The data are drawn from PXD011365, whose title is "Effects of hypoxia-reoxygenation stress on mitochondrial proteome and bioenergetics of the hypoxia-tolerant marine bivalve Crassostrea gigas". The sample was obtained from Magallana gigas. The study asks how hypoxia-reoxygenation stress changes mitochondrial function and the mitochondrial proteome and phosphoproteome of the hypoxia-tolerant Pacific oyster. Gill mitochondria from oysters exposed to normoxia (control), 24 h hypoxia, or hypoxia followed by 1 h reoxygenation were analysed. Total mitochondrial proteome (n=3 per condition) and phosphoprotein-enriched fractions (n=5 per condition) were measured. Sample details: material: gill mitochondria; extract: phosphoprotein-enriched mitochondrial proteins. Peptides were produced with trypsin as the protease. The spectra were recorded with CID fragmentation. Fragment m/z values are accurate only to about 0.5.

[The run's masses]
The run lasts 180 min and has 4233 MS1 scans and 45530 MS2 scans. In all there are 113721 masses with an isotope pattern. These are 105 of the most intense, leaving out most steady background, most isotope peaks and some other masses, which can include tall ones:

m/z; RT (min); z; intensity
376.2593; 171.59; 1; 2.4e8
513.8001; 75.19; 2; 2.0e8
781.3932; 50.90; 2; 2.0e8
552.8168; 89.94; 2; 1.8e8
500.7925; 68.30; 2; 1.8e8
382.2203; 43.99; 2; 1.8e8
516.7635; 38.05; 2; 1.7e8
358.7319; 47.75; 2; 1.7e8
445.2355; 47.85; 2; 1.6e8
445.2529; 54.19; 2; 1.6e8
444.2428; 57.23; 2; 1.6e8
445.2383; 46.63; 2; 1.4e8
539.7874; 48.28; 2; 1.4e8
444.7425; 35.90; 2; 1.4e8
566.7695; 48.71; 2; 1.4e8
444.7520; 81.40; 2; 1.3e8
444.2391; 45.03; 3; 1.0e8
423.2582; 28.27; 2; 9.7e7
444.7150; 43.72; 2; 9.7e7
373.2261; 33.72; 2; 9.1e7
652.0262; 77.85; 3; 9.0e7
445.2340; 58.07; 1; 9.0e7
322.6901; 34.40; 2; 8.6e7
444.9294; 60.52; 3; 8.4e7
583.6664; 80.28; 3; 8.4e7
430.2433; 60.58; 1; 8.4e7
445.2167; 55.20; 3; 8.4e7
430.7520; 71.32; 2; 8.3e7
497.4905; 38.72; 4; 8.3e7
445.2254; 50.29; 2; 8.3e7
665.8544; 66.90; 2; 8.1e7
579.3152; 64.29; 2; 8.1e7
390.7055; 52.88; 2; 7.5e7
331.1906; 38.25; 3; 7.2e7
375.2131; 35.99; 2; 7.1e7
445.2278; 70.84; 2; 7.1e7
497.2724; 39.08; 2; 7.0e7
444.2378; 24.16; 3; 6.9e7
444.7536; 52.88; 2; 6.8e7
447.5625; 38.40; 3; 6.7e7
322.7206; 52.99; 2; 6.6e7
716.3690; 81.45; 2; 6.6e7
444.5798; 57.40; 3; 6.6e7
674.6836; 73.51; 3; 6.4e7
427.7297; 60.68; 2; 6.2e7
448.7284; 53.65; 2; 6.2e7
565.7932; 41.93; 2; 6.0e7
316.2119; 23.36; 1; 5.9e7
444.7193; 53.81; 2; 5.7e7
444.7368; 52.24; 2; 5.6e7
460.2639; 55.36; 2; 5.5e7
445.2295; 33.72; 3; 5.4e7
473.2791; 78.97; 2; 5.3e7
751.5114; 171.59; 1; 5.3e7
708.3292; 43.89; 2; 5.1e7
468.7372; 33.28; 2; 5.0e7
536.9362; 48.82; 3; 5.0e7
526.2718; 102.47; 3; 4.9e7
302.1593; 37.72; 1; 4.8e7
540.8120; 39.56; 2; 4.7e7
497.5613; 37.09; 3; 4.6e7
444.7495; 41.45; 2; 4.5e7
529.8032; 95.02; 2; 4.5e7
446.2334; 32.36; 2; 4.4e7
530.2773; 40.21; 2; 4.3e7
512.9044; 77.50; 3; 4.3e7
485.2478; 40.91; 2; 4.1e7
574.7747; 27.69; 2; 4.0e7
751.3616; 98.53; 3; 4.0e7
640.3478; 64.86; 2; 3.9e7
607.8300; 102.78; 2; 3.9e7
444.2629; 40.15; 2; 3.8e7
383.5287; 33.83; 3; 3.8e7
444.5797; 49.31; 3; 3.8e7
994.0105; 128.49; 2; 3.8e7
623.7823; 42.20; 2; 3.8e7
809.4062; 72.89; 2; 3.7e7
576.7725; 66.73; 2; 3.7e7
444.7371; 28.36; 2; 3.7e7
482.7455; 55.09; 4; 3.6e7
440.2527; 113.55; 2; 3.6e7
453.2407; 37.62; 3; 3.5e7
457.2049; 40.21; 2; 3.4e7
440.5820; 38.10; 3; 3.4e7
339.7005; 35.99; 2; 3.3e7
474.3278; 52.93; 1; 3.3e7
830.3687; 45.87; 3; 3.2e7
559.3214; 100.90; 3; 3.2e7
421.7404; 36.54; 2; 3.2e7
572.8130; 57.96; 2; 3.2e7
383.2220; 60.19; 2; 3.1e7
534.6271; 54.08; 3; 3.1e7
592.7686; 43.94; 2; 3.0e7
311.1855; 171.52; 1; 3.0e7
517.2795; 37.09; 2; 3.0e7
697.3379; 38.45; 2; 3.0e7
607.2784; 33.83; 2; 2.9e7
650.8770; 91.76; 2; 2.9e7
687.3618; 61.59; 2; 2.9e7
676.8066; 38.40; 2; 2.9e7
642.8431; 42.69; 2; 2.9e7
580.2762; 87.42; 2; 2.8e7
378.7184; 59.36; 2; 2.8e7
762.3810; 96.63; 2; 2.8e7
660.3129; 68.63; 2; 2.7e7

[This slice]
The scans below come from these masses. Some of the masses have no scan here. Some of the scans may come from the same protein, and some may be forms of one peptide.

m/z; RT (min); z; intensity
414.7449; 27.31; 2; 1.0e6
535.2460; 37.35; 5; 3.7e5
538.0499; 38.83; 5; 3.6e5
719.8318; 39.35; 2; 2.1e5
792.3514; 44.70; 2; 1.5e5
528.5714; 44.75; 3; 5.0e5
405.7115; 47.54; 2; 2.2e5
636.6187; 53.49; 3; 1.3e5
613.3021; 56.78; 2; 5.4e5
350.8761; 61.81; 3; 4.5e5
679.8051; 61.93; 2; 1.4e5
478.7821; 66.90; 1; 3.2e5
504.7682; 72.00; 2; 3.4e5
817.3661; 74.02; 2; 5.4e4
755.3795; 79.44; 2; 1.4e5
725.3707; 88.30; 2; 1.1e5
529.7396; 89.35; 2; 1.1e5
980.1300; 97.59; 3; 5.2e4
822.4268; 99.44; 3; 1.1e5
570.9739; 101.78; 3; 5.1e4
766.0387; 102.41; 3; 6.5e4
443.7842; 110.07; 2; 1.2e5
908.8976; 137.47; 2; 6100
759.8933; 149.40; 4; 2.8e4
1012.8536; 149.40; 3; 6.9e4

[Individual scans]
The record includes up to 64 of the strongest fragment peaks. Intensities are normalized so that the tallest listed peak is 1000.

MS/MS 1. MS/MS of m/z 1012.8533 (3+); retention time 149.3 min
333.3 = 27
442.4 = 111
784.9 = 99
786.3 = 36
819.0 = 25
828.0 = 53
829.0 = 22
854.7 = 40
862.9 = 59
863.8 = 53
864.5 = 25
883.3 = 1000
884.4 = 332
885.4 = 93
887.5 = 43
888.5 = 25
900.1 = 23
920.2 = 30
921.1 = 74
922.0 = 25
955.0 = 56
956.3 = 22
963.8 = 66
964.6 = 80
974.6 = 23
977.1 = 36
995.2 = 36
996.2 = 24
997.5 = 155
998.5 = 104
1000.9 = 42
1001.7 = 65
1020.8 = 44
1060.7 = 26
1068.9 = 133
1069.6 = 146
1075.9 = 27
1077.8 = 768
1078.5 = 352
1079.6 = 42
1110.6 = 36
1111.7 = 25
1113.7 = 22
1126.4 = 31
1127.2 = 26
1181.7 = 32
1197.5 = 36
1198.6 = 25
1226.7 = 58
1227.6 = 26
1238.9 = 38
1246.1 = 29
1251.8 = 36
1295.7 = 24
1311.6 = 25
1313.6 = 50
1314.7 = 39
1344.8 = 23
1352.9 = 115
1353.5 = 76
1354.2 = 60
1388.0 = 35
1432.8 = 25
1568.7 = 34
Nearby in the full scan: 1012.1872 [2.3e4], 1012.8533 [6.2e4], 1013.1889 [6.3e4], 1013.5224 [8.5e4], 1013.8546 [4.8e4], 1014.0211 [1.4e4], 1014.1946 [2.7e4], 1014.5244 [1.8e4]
Assignments: y_3 +SAR at 333.3, y_7 at 786.3, y_8 +P at 883.3, y_8^2+ at 442.4, y_9 +N at 997.5, y_10 +L at 1110.6, y_11 +S at 1197.5, y_12 +N at 1311.6, b_8 at 887.5, b_10 +PE at 1113.7, b_11 +L at 1226.7, b_15^2+ at 828.0, b_19^2+ at 1020.8, b_20^2+ +N at 1077.8, b_25^2+ at 1352.9, b_12-H2O at 1295.7, b_20-H2O^2+ or b_20-NH3^2+ at 1068.9, y_8 isotope at 884.4, b_8 isotope at 888.5, y_9 isotope at 998.5, y_10 isotope at 1111.7, y_11 isotope at 1198.6, b_11 isotope at 1227.6
Peptide candidates:
* ALEPHEPLPELSPMIANSLNPPQEVSAR [90%]

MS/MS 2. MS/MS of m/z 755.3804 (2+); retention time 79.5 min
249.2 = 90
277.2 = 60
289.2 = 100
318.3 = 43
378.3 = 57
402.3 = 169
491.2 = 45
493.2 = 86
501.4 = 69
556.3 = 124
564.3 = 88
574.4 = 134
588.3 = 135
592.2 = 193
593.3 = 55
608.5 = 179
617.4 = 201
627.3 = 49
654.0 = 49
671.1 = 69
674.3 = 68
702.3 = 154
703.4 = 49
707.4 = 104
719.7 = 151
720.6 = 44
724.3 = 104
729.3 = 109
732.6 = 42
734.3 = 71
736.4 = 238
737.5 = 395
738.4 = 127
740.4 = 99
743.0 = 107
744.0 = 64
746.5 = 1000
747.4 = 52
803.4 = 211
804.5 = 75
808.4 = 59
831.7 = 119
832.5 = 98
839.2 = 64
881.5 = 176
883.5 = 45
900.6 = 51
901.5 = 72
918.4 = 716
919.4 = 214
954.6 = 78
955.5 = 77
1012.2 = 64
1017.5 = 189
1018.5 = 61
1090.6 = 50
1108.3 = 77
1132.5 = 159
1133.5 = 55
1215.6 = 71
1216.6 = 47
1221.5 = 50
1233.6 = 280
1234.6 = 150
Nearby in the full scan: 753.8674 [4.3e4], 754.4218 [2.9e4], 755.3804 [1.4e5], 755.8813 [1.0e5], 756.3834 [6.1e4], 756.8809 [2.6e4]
Assignments: y_2 +NR at 289.2, y_4 +VI at 501.4, y_5 +S at 588.3, y_6 +N at 702.3, y_7 +T at 803.4, y_8 +D at 918.4, y_9 +V at 1017.5, y_10 +D at 1132.5, y_11 +T at 1233.6, y_11^2+ at 617.4, b_2 +YL at 277.2, b_3 +T at 378.3, b_4 +D at 493.2, b_5 +V at 592.2, b_6 +D at 707.4, b_7 +T at 808.4, b_10 +NSV at 1108.3, b_11 +I at 1221.5, y_8-H2O at 900.6, y_11-H2O at 1215.6, y_11-H2O^2+ at 608.5, b_5-H2O at 574.4, b_10-H2O at 1090.6, a_2 at 249.2, a_5 at 564.3, y_3 or y_7^2+ at 402.3, precursor-H2O^2+ at 746.5, b_5 isotope at 593.3, y_6 isotope at 703.4, y_7 isotope at 804.5, y_8 isotope at 919.4, y_9 isotope at 1018.5, y_10 isotope at 1133.5, y_11 isotope at 1234.6
Peptide candidates:
* YLTDVDTNSVINR [99%]

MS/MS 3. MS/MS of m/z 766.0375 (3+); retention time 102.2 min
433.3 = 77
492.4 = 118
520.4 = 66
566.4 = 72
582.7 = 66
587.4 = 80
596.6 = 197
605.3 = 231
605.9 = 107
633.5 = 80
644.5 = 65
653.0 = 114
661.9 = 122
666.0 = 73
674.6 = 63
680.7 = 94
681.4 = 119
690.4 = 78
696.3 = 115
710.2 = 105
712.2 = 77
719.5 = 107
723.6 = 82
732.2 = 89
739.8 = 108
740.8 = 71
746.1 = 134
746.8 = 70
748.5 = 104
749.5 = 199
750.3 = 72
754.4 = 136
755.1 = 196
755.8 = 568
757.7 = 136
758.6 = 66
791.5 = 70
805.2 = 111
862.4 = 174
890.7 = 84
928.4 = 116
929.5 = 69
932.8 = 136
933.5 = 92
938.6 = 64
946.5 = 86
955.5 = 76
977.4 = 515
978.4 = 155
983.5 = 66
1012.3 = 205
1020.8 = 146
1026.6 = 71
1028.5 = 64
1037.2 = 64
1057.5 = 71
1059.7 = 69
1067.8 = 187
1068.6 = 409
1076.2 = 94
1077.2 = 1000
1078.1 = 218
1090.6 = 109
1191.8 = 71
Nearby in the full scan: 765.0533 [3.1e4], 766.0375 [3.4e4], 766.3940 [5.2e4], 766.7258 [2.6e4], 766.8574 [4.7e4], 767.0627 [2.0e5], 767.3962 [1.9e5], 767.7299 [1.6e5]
Assignments: none made
Peptide candidates: no peptide assigned

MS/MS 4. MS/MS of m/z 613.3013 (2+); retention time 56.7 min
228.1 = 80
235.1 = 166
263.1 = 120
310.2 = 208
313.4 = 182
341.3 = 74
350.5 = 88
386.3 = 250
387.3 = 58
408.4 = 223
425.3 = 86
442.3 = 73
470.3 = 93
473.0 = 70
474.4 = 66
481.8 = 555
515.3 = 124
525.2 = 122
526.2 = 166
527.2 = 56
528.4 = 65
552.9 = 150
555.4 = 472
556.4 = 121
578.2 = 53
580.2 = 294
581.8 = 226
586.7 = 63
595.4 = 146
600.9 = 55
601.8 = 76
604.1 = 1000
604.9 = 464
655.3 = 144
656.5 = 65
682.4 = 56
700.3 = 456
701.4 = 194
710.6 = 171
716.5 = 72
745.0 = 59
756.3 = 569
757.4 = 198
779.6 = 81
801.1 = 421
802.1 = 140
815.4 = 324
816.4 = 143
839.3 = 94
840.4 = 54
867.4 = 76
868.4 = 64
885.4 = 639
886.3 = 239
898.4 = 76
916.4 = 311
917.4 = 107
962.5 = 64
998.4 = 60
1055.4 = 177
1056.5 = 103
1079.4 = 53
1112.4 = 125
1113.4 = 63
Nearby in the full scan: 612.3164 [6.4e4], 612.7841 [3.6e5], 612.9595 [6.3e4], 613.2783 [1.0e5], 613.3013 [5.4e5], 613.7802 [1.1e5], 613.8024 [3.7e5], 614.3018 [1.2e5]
Assignments: y_2 +YK at 310.2, y_3 +D at 425.3, y_4 +T at 526.2, y_5 +E at 655.3, y_6 +T at 756.3, y_7 +E at 885.4, y_8 +L at 998.4, y_9 +G at 1055.4, y_9^2+ at 528.4, y_10 +G at 1112.4, b_3 +LGG at 228.1, b_4 +L at 341.3, b_5 +E at 470.3, b_7 +TE at 700.3, b_9 +TD at 916.4, b_10 +Y at 1079.4, y_7-H2O at 867.4, b_7-H2O at 682.4, b_9-H2O at 898.4, a_5 at 442.3, precursor-H2O^2+ at 604.1, y_4 isotope at 527.2, y_5 isotope at 656.5, b_7 isotope at 701.4, y_6 isotope at 757.4, y_7 isotope at 886.3, b_9 isotope at 917.4, y_9 isotope at 1056.5, y_10 isotope at 1113.4
Peptide candidates:
* LGGLETETDYK [99%]

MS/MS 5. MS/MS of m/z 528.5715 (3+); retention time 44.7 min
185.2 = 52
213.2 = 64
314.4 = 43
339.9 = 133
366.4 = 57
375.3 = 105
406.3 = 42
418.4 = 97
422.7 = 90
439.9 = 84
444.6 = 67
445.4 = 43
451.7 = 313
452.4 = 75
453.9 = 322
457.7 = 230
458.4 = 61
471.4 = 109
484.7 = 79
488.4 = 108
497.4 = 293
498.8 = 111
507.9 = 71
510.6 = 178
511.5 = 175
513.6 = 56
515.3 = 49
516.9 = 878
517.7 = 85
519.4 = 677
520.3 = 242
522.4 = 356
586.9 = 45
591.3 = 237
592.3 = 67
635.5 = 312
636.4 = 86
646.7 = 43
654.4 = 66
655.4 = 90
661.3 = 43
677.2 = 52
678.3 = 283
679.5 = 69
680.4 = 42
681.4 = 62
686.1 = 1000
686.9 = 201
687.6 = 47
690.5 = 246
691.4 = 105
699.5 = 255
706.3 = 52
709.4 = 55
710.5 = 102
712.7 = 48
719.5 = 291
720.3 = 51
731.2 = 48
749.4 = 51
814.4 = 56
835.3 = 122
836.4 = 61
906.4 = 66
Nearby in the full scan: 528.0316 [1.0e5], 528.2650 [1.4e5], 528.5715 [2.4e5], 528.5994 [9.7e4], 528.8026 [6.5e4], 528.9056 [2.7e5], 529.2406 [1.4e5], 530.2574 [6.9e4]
Assignments: y_3 +MQK at 406.3, y_5 +GQ at 591.3, y_6 +S at 678.3, y_6^2+ at 339.9, y_7 +A at 749.4, y_7^2+ at 375.3, y_8^2+ +E at 439.9, y_12^2+ at 699.5, b_6 at 706.3, b_7 +E at 835.3, b_7^2+ at 418.4, b_8 +A at 906.4, b_8^2+ at 453.9, b_9^2+ +S at 497.4, b_12^2+ +GQM at 655.4, b_13^2+ +Q at 719.5, y_6-NH3 at 661.3, y_12-H2O^2+ at 690.5, b_9-H2O^2+ at 488.4, b_10-H2O^2+ at 516.9, b_13-H2O^2+ at 710.5, y_5 isotope at 592.3, y_6 isotope at 679.5, b_7 isotope at 836.4
Peptide candidates:
* DADKFEEASGQMQK [99%]

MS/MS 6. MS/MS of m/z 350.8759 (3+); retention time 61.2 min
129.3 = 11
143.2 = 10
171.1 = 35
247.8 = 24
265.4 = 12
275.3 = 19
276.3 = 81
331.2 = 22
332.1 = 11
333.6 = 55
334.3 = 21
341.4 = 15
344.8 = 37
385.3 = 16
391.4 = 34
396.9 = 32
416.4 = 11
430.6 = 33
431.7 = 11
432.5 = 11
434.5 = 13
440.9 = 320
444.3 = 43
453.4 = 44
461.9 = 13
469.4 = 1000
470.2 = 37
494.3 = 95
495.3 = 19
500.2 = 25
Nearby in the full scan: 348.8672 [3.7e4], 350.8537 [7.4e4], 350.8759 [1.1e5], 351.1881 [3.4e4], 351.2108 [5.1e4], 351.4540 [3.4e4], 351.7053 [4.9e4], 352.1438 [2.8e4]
Assignments: y_4 at 494.3, y_4^2+ at 247.8, y_7^2+ +C[+57.0215]LL at 440.9, y_8^2+ +G at 469.4, b_2 +LG at 171.1, b_3 +C[+57.0215] at 331.2, b_4 +L at 444.3, y_4 isotope at 495.3
Peptide candidates:
* LGC[+57.0215]LLPHIK [99%]

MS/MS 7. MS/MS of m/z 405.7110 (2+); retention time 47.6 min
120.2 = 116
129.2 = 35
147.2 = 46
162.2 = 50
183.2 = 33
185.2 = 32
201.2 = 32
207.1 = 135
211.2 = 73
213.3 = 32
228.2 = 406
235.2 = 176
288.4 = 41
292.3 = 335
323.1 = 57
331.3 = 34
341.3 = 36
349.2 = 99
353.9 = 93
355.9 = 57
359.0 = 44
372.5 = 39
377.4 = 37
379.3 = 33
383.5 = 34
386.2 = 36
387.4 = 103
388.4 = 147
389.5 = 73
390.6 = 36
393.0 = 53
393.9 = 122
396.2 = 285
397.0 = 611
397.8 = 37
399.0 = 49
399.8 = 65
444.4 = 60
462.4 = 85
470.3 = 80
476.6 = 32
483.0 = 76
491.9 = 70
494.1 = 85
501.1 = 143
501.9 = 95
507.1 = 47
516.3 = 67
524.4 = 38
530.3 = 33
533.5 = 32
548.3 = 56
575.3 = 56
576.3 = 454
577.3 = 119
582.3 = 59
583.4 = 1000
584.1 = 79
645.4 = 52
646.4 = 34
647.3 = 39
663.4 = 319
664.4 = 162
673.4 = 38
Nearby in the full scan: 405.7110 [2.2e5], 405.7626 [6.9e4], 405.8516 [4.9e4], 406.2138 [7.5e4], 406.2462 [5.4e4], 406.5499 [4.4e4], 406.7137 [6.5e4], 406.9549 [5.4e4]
Assignments: none made
Peptide candidates: no peptide assigned

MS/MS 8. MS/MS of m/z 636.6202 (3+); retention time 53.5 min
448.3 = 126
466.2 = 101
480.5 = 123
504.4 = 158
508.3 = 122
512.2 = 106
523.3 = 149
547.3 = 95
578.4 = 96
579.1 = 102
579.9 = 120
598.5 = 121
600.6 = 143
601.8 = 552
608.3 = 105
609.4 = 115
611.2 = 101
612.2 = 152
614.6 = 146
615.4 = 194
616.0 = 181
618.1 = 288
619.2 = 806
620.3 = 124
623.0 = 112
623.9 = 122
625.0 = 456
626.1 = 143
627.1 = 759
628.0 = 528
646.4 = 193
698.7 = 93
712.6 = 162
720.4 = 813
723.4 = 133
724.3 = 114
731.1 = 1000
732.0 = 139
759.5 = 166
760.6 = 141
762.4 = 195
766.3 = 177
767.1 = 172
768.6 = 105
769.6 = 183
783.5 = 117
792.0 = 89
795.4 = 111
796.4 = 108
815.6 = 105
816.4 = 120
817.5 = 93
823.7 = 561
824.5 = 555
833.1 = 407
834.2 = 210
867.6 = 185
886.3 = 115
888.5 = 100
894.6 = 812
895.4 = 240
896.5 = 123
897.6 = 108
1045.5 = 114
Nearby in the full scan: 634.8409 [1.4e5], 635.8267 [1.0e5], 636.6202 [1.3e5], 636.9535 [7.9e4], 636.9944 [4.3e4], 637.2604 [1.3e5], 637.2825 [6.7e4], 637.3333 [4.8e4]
Assignments: none made
Peptide candidates: unassigned

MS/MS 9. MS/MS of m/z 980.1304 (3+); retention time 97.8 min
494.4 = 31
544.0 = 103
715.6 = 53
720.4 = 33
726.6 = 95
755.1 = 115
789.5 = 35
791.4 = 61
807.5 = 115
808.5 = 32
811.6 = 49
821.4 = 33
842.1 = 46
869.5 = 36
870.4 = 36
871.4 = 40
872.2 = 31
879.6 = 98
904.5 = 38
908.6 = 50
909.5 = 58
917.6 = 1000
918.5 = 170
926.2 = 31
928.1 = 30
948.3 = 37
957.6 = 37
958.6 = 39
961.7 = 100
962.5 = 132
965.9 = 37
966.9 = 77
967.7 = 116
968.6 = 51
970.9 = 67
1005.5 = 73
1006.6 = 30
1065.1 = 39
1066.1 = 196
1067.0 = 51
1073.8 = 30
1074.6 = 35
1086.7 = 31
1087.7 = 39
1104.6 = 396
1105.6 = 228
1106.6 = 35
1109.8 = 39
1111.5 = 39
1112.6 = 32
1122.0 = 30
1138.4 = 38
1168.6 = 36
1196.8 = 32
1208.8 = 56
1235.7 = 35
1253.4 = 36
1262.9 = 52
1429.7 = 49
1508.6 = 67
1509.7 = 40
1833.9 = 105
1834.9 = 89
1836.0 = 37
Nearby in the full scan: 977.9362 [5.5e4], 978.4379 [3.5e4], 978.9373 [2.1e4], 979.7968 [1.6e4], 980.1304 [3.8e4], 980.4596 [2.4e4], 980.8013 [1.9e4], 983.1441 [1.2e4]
Assignments: y_6 at 791.4, y_9 +YTL at 1168.6, y_12^2+ +PEG at 726.6, y_13 +G at 1508.6, y_13^2+ at 755.1, y_14^2+ +I at 811.6, y_16 +PD at 1833.9, y_16^2+ at 917.6, y_19^2+ +PTV at 1066.1, y_20^2+ +S at 1109.8, y_22^2+ +PT at 1208.8, b_7 at 720.4, b_8 +S at 807.5, b_11 +PTV at 1104.6, b_14 +PDI at 1429.7, b_14^2+ at 715.6, b_8-H2O at 789.5, b_11-H2O^2+ at 544.0, b_21-H2O^2+ at 1065.1, b_8 isotope at 808.5, b_11 isotope at 1105.6, y_13 isotope at 1509.7, y_16 isotope at 1834.9
Peptide candidates:
* HAIEAPTSPTVPDIGPEGYTLDENEER isolated at M+1 [99%]

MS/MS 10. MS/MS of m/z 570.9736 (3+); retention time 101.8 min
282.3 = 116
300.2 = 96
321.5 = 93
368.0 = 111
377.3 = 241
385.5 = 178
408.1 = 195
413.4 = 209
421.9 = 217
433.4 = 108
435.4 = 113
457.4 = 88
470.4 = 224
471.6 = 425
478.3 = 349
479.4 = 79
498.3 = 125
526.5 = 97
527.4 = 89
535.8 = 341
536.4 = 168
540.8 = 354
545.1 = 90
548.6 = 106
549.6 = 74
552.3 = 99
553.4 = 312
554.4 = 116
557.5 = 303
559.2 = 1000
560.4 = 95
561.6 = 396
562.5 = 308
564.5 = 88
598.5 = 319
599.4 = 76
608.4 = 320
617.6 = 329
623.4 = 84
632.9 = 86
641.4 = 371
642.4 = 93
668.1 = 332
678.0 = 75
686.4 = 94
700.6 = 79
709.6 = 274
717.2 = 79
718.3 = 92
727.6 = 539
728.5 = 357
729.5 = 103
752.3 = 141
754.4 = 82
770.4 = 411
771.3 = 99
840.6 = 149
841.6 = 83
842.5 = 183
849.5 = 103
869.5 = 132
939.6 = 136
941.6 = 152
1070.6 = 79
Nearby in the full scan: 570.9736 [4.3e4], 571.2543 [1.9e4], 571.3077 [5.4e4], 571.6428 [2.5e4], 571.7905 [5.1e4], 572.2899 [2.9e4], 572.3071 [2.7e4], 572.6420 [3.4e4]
Assignments: y_3 +TTR at 377.3, y_4 +T at 478.3, y_5 +Y at 641.4, y_6 +E at 770.4, y_7 +V at 869.5, y_7^2+ at 435.4, y_9^2+ +PF at 557.5, y_11^2+ +LQ at 678.0, b_4 at 470.4, b_5 +Q at 598.5, b_7 +PF at 842.5, b_7^2+ at 421.9, b_8 +V at 941.6, b_8^2+ at 471.6, b_9 +E at 1070.6, b_9^2+ at 535.8, b_10^2+ +Y at 617.6, b_11^2+ +T at 668.1, y_5-H2O at 623.4, b_10-H2O^2+ at 608.4, b_12-H2O^2+ at 709.6, y_4 isotope at 479.4, b_5 isotope at 599.4, y_5 isotope at 642.4, y_6 isotope at 771.3
Peptide candidates:
* KLDLQPFVEYTTTR [99%]

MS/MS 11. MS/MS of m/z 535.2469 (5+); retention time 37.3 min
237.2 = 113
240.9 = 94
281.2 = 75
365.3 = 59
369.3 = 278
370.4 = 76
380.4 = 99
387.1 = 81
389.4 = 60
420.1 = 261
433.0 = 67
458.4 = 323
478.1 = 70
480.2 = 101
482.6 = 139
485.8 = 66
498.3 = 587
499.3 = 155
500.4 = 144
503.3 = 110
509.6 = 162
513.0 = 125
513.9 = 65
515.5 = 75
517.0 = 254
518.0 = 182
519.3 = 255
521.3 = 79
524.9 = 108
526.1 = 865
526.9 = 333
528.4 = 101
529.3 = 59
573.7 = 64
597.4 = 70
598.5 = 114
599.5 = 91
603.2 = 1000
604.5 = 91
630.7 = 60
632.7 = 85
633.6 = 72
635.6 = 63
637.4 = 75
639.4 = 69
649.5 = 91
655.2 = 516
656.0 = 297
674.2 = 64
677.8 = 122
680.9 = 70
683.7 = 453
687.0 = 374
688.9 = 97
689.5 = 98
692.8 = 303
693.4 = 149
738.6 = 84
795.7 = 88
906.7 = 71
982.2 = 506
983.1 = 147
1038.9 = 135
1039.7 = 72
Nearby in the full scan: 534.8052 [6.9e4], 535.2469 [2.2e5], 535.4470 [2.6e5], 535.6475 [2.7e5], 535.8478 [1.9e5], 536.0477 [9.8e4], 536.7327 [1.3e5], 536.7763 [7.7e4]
Assignments: y_3 +GHR at 369.3, y_4 +E at 498.3, y_5 +V at 597.4, y_11^3+ at 433.0, b_6^2+ at 380.4, b_11^2+ at 688.9, b_12^2+ +V at 738.6, b_13^2+ +D at 795.7, b_16^2+ +KED at 982.2, b_16^3+ at 655.2, b_17^2+ +I at 1038.9, b_17^3+ at 692.8, y_4-H2O at 480.2, y_6-NH3 at 693.4, a_2 at 237.2, b_8^2+ or y_13^3+ at 509.6, y_3 isotope at 370.4, y_4 isotope at 499.3
Peptide candidates:
* TYHKNDEEETEVDKEDIVEGHR [99%]

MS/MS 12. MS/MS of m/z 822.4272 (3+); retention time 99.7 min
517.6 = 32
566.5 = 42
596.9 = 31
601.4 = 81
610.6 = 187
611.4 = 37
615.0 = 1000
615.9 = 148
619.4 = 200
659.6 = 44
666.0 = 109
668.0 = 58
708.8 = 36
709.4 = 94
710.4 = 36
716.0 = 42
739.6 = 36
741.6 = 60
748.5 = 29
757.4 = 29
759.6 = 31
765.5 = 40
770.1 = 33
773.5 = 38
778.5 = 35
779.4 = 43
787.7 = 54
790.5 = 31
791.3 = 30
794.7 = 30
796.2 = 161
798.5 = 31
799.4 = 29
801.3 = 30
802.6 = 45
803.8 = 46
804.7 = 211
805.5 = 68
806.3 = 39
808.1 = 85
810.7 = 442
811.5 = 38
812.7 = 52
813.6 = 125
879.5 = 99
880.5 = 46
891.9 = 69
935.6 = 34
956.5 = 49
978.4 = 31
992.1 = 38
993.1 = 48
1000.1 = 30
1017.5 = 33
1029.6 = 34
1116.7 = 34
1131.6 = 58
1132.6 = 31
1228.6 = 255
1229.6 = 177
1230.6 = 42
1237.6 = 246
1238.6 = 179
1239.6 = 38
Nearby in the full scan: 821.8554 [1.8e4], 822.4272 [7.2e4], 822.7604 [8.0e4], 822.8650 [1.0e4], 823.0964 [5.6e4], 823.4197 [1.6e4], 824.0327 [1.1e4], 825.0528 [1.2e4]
Assignments: y_11 at 1131.6, y_12 +P at 1228.6, y_12^2+ at 615.0, y_19^2+ at 992.1, b_7 at 709.4, b_12 at 1237.6, b_12^2+ at 619.4, b_22^2+ at 1116.7, y_6-NH3 at 601.4, b_12-H2O^2+ at 610.6, b_7 isotope at 710.4, y_11 isotope at 1132.6, y_12 isotope at 1229.6, b_12 isotope at 1238.6
Peptide candidates:
* GGRPDLLPENSTPPPTFAEAIASK [90%]

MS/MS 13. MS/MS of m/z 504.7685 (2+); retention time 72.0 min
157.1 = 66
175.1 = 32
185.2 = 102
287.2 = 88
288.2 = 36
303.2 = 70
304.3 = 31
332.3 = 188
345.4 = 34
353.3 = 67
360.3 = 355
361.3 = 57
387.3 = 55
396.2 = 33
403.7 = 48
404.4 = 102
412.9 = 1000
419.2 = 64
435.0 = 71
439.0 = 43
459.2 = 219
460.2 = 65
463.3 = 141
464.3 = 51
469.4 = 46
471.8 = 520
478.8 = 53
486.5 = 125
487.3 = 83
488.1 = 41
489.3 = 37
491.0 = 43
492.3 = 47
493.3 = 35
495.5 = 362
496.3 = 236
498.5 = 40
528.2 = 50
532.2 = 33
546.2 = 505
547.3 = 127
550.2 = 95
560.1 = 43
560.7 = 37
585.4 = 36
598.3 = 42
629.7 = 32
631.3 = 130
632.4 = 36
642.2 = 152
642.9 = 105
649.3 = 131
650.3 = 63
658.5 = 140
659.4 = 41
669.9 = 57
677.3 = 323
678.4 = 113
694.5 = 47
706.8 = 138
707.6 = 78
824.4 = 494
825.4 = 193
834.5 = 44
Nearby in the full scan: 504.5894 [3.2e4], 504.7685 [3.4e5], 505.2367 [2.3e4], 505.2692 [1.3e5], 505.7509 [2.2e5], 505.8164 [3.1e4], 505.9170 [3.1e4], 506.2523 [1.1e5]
Assignments: y_1 +R at 175.1, y_2 +Q at 303.2, y_3 +G at 360.3, y_4 +V at 459.2, y_5 +S at 546.2, y_6 +M at 677.3, y_7 +F at 824.4, y_7^2+ at 412.9, b_2 +AL at 185.2, b_3 +F at 332.3, b_4 +M at 463.3, b_5 +S at 550.2, b_6 +V at 649.3, b_8 +GQ at 834.5, y_5-H2O at 528.2, b_5-H2O at 532.2, b_6-H2O at 631.3, precursor-H2O^2+ at 495.5, y_3 isotope at 361.3, y_4 isotope at 460.2, b_4 isotope at 464.3, y_5 isotope at 547.3, b_6-H2O isotope at 632.4, b_6 isotope at 650.3, y_6 isotope at 678.4, y_7 isotope at 825.4
Peptide candidates:
* ALFMSVGQR [99%]

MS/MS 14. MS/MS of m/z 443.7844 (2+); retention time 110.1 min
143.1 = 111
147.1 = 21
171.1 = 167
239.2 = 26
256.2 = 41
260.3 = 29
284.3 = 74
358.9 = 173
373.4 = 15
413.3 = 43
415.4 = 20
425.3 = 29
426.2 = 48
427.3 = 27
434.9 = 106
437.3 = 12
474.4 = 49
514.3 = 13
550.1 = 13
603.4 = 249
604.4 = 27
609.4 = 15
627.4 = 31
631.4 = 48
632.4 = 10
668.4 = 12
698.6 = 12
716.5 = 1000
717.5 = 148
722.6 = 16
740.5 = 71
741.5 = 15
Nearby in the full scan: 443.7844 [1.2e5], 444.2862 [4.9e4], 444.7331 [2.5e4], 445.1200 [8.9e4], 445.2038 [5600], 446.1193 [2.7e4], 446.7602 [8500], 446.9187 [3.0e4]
Assignments: y_1 +K at 147.1, y_2 +L at 260.3, y_3 +I at 373.4, y_4 +T at 474.4, y_5 +E at 603.4, y_6 +L at 716.5, y_6^2+ at 358.9, y_7^2+ +I at 415.4, b_2 +GI at 171.1, b_3 +L at 284.3, b_4 +E at 413.3, b_5 +T at 514.3, b_6 +I at 627.4, b_7 +L at 740.5, a_2 at 143.1, a_3 at 256.2, precursor-H2O^2+ at 434.9, y_5 isotope at 604.4, y_6 isotope at 717.5, b_7 isotope at 741.5
Peptide candidates:
* GILETILK [99%]

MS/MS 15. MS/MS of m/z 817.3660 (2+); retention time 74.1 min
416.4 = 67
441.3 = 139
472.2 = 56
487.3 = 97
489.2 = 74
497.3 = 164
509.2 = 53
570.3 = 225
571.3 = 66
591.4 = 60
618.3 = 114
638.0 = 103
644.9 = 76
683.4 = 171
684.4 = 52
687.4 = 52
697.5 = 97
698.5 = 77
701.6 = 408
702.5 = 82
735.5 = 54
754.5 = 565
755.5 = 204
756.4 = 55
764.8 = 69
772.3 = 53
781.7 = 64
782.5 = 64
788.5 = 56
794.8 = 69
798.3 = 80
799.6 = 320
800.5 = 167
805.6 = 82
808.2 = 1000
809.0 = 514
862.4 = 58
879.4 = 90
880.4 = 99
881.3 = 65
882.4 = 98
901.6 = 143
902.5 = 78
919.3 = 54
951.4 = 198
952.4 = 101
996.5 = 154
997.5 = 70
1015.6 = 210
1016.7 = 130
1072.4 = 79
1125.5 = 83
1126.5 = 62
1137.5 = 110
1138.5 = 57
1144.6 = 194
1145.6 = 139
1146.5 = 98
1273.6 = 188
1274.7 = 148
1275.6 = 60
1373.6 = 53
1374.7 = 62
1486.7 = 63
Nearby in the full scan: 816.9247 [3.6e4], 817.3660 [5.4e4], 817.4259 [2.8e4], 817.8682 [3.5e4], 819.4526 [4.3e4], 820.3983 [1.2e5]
Assignments: y_3 +HER at 441.3, y_4 +E at 570.3, y_5 +L at 683.4, y_6 +A at 754.5, y_7 +Q at 882.4, y_8 +N at 996.5, y_9 +E at 1125.5, y_10^2+ +Y at 644.9, b_4 at 509.2, b_7 +ENQ at 880.4, b_8 +A at 951.4, b_7-H2O at 862.4, precursor-H2O^2+ at 808.2, y_4 isotope at 571.3, y_5 isotope at 684.4, y_6 isotope at 755.5, b_7 isotope at 881.3, b_8 isotope at 952.4, y_8 isotope at 997.5, y_9 isotope at 1126.5
Peptide candidates:
* [-17.0265]-QSFYENQALEHER [99%]

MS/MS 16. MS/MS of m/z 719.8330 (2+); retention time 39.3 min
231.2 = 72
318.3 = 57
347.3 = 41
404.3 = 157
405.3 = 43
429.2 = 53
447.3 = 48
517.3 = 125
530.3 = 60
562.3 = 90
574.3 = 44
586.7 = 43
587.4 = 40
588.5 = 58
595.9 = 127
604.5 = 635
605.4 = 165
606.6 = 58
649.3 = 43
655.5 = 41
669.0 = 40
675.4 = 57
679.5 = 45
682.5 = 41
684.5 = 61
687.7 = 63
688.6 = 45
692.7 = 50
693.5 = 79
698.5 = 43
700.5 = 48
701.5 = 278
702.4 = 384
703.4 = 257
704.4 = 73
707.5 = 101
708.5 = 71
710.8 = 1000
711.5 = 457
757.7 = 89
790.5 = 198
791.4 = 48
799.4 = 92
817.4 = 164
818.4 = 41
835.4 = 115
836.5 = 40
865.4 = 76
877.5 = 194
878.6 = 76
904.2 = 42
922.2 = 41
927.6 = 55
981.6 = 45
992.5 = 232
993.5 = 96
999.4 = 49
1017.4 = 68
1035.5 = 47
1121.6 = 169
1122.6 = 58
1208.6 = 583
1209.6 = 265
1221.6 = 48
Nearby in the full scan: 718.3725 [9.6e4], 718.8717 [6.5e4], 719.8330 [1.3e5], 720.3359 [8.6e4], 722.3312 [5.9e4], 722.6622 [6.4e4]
Assignments: y_3 +EAK at 347.3, y_4 +G at 404.3, y_5 +L at 517.3, y_6 +S at 604.5, y_7 +V at 703.4, y_8 +S at 790.5, y_9 +S at 877.5, y_10 +D at 992.5, y_11 +E at 1121.6, y_12 +S at 1208.6, b_2 +TE at 231.2, b_3 +S at 318.3, b_4 +E at 447.3, b_5 +D at 562.3, b_6 +S at 649.3, b_8 +SV at 835.4, b_10 +SL at 1035.5, b_12 +GE at 1221.6, y_6-NH3 at 587.4, y_12-H2O^2+ at 595.9, b_4-H2O at 429.2, b_8-H2O at 817.4, b_10-H2O at 1017.4, precursor-H2O^2+ at 710.8, y_4 isotope at 405.3, y_6 isotope at 605.4, y_7 isotope at 704.4, y_8 isotope at 791.4, b_8-H2O isotope at 818.4, b_8 isotope at 836.5, y_9 isotope at 878.6, y_10 isotope at 993.5, y_11 isotope at 1122.6, y_12 isotope at 1209.6
Peptide candidates:
* TESEDSSVSLGEAK [99%]

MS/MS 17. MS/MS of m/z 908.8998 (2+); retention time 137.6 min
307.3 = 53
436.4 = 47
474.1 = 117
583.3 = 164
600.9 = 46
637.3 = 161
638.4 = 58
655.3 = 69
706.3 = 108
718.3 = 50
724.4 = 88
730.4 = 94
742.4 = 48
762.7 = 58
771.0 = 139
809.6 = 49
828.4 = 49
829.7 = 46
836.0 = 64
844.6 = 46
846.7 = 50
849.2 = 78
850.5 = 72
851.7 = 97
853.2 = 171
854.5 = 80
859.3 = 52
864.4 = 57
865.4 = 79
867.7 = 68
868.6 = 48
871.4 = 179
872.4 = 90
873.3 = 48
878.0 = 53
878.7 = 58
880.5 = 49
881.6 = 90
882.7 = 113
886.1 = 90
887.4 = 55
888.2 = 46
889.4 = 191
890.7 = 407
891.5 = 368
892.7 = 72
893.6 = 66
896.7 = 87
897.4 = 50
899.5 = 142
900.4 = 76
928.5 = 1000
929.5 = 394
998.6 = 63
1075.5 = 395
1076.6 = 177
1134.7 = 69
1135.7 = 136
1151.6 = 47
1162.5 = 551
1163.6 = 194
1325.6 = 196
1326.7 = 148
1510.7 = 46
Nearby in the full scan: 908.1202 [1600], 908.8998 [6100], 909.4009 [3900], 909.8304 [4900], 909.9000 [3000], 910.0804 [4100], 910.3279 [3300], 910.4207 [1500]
Assignments: y_2 +C[+57.0215]K at 307.3, y_4 +FE at 583.3, y_5 +F at 730.4, y_7 +PT at 928.5, y_8 +F at 1075.5, y_9 +S at 1162.5, y_10 +Y at 1325.6, y_12^2+ +SQ at 771.0, y_13^2+ +F at 844.6, b_5 at 655.3, b_6 +S at 742.4, b_7 +F at 889.4, b_12 at 1510.7, y_11-H2O^2+ at 718.3, b_4-H2O at 474.1, b_5-H2O at 637.3, b_6-H2O at 724.4, b_7-H2O at 871.4, y_7 isotope at 929.5, y_8 isotope at 1076.6, y_9 isotope at 1163.6, y_10 isotope at 1326.7
Peptide candidates:
* EFSQYSFPTFFEC[+57.0215]K [99%]

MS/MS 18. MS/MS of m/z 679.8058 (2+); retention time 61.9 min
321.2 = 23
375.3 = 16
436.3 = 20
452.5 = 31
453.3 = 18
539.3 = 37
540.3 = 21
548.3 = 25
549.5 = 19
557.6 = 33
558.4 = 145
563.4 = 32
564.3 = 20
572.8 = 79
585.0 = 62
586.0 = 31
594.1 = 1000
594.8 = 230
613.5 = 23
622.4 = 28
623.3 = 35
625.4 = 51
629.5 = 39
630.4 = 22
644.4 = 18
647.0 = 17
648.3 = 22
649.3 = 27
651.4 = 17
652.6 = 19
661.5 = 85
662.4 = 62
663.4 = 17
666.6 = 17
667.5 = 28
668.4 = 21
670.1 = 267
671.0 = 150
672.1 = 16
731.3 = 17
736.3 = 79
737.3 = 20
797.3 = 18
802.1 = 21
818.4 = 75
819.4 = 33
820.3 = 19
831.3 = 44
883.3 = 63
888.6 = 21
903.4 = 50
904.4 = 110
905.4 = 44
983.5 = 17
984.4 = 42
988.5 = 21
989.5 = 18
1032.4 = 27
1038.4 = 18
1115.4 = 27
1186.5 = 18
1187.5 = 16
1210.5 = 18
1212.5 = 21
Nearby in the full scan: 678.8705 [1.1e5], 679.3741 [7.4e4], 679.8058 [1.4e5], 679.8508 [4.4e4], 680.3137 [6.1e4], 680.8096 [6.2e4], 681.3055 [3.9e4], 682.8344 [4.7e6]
Assignments: y_2 +C[+71.0371]K at 321.2, y_4 +NI at 548.3, y_5 +T at 649.3, y_6 +S at 736.3, y_7 +F at 883.3, y_8 +T at 984.4, y_9^2+ +C[+57.0215] at 572.8, b_5 at 623.3, b_10 at 1212.5, y_6 isotope at 737.3
Peptide candidates:
* VDC[+57.0215]TFSTNIC[+71.0371]K [40%]

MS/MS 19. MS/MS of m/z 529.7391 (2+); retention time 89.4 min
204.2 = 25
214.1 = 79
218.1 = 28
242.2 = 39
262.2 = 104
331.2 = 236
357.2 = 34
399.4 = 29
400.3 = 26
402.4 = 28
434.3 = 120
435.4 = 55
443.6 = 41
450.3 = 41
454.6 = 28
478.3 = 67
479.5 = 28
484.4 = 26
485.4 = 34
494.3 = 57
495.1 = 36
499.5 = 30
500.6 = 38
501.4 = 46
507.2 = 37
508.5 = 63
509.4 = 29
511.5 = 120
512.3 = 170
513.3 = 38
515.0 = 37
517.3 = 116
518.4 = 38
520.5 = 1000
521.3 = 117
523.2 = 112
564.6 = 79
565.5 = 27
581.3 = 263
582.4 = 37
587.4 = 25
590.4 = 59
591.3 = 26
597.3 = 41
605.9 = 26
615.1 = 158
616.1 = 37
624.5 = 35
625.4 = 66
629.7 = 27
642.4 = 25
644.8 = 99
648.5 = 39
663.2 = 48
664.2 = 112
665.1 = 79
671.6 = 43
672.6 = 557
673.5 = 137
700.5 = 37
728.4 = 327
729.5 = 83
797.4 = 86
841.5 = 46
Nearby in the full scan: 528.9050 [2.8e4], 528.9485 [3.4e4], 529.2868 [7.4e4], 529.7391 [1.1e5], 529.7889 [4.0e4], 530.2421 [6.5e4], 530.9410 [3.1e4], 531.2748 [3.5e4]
Assignments: y_2 +SR at 262.2, y_4 +GD at 434.3, y_5 +F at 581.3, y_6 +F at 728.4, y_7 +L at 841.5, b_2 +C[+57.0215]G at 218.1, b_3 +L at 331.2, b_4 +F at 478.3, b_5 +F at 625.4, b_7 +GD at 797.4, a_5 at 597.3, precursor-H2O^2+ at 520.5, b_4 isotope at 479.5, y_5 isotope at 582.4, y_6 isotope at 729.5
Peptide candidates:
* C[+57.0215]GLFFGDSR [95%]

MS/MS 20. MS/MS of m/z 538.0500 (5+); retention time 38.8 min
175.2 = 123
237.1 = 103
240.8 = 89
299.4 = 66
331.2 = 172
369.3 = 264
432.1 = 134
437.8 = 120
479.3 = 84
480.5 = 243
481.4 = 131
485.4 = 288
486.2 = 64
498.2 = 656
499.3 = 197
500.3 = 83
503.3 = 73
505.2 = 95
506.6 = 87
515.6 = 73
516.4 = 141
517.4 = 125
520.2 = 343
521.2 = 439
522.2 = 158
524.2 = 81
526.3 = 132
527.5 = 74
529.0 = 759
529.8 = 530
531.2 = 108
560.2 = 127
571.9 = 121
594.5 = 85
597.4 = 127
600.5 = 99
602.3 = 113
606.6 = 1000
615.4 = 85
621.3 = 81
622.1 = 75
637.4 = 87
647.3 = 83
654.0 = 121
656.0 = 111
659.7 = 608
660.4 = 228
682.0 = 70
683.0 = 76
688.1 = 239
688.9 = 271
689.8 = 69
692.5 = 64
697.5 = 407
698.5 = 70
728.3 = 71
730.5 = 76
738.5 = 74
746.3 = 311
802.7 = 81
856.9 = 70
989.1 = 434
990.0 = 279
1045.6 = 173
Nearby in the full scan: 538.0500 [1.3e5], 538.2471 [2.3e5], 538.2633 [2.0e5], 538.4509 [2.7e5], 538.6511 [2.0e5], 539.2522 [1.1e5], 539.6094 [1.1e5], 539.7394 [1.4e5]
Assignments: y_1 +R at 175.2, y_3 +GH at 369.3, y_4 +E at 498.2, y_5 +V at 597.4, y_5^2+ at 299.4, y_10^2+ at 606.6, y_11^2+ +V at 656.0, y_11^3+ at 437.8, y_15^3+ at 600.5, y_17^3+ +DE at 682.0, b_11^2+ at 688.9, b_12^2+ +V at 738.5, b_16^2+ at 989.1, b_16^3+ at 659.7, b_17^2+ +I at 1045.6, b_17^3+ at 697.5, y_6-H2O at 692.5, a_2 at 237.1, y_4 isotope at 499.3
Peptide candidates:
* TYHKNDEEETEVEKEDIVEGHR [99%]

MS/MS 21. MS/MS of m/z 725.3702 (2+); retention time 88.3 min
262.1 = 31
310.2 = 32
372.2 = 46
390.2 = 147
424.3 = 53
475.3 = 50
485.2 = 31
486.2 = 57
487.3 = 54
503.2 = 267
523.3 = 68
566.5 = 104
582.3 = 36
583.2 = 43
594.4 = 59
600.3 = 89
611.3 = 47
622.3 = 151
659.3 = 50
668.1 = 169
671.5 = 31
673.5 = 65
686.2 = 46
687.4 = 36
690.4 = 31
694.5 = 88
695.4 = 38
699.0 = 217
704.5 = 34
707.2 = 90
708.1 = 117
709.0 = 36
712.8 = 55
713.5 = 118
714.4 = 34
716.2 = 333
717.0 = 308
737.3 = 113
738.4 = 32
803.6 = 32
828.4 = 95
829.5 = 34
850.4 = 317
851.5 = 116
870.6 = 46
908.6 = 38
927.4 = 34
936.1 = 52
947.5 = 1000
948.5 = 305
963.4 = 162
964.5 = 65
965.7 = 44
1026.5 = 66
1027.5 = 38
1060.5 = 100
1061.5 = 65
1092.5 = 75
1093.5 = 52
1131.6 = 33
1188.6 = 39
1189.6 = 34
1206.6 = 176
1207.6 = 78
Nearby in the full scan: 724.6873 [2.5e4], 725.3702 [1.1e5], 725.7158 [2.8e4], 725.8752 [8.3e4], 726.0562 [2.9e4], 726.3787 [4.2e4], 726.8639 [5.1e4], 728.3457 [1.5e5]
Assignments: y_7 at 850.4, y_8 +P at 947.5, y_9 +L at 1060.5, y_10 +Q at 1188.6, b_2 +C[+57.0215]T at 262.1, b_3 +Q at 390.2, b_4 +L at 503.2, b_5 +P at 600.3, b_9 at 1061.5, b_4-H2O at 485.2, b_4-NH3 at 486.2, b_5-H2O at 582.3, b_5-NH3 at 583.2, a_4 at 475.3, precursor-H2O^2+ at 716.2, y_7 isotope at 851.5, y_10 isotope at 1189.6
Peptide candidates:
* C[+57.0215]TQLPAYNILEK [99%]

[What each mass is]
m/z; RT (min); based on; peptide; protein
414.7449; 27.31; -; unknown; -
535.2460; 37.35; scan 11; TYHKNDEEETEVDKEDIVEGHR; a variant or close relative of ATP-dependent DNA helicase II subunit 2 (K1Q7H0)
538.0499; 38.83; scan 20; TYHKNDEEETEVEKEDIVEGHR; ATP-dependent DNA helicase II subunit 2 (K1Q7H0)
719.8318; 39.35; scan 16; TESEDSSVSLGEAK; ATP-dependent DNA helicase II subunit 2 (K1Q7H0)
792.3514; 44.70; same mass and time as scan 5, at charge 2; DADKFEEASGQMQK; ATP-dependent DNA helicase II subunit 2 (K1Q7H0)
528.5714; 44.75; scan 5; DADKFEEASGQMQK; ATP-dependent DNA helicase II subunit 2 (K1Q7H0)
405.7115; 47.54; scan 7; unknown; -
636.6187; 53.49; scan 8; unknown; -
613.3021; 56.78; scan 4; LGGLETETDYK; Cathepsin F (A0A8W8HQB4)
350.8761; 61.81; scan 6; LGC[+57.0215]LLPHIK; ATP-dependent DNA helicase II subunit 2 (K1Q7H0)
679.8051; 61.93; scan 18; VDC[+57.0215]TFSTNIC[+71.0371]K (only a guess); Thioredoxin domain-containing protein (A0A8W8N7I4), if the peptide is right
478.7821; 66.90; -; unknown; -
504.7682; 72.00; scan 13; ALFMSVGQR; Beta-1,3-glucosyltransferase (K1PGU3)
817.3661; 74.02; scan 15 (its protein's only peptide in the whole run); [-17.0265]-QSFYENQALEHER; Ig-like domain-containing protein (A0A8W8MGY3) (rests on one peptide)
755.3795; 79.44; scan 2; YLTDVDTNSVINR; G-protein coupled receptors family 3 profile domain-containing protein (A0A8W8K266)
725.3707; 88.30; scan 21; C[+57.0215]TQLPAYNILEK; COP9 signalosome complex subunit 4 (K1R3V8)
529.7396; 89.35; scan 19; C[+57.0215]GLFFGDSR; G-protein coupled receptors family 3 profile domain-containing protein (A0A8W8K266)
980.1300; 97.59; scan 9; HAIEAPTSPTVPDIGPEGYTLDENEER isolated at M+1; Calponin-homology (CH) domain-containing protein (A0A8W8J4N6)
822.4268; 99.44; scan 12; GGRPDLLPENSTPPPTFAEAIASK; PIPK domain-containing protein (A0A8W8P2D9)
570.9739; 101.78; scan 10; KLDLQPFVEYTTTR; CYTH domain-containing protein (A0A8W8K2I4)
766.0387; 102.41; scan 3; unknown; -
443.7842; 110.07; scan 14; GILETILK; COP9 signalosome complex subunit 4 (K1R3V8)
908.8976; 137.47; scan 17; EFSQYSFPTFFEC[+57.0215]K; a variant or close relative of T-complex protein 1 subunit delta (K1QV27)
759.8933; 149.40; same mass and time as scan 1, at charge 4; ALEPHEPLPELSPMIANSLNPPQEVSAR; ATP-dependent DNA helicase II subunit 2 (K1Q7H0)
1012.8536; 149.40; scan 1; ALEPHEPLPELSPMIANSLNPPQEVSAR; ATP-dependent DNA helicase II subunit 2 (K1Q7H0)

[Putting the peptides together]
- Scans 1, 5, 6, 11, 16 and 20: 6 peptides of ATP-dependent DNA helicase II subunit 2 (CGI_10024074, K1Q7H0, Magallana gigas) or of its close relatives.
- Scans 2 and 19: 2 peptides of G-protein coupled receptors family 3 profile domain-containing protein (A0A8W8K266, Magallana gigas). These scans cover residues 587-595 and 1426-1438 of its 2789 residues.
- Scans 14 and 21: 2 peptides of COP9 signalosome complex subunit 4 (CGI_10019314, K1R3V8, Magallana gigas). These scans cover residues 31-38 and 257-268 of its 410 residues.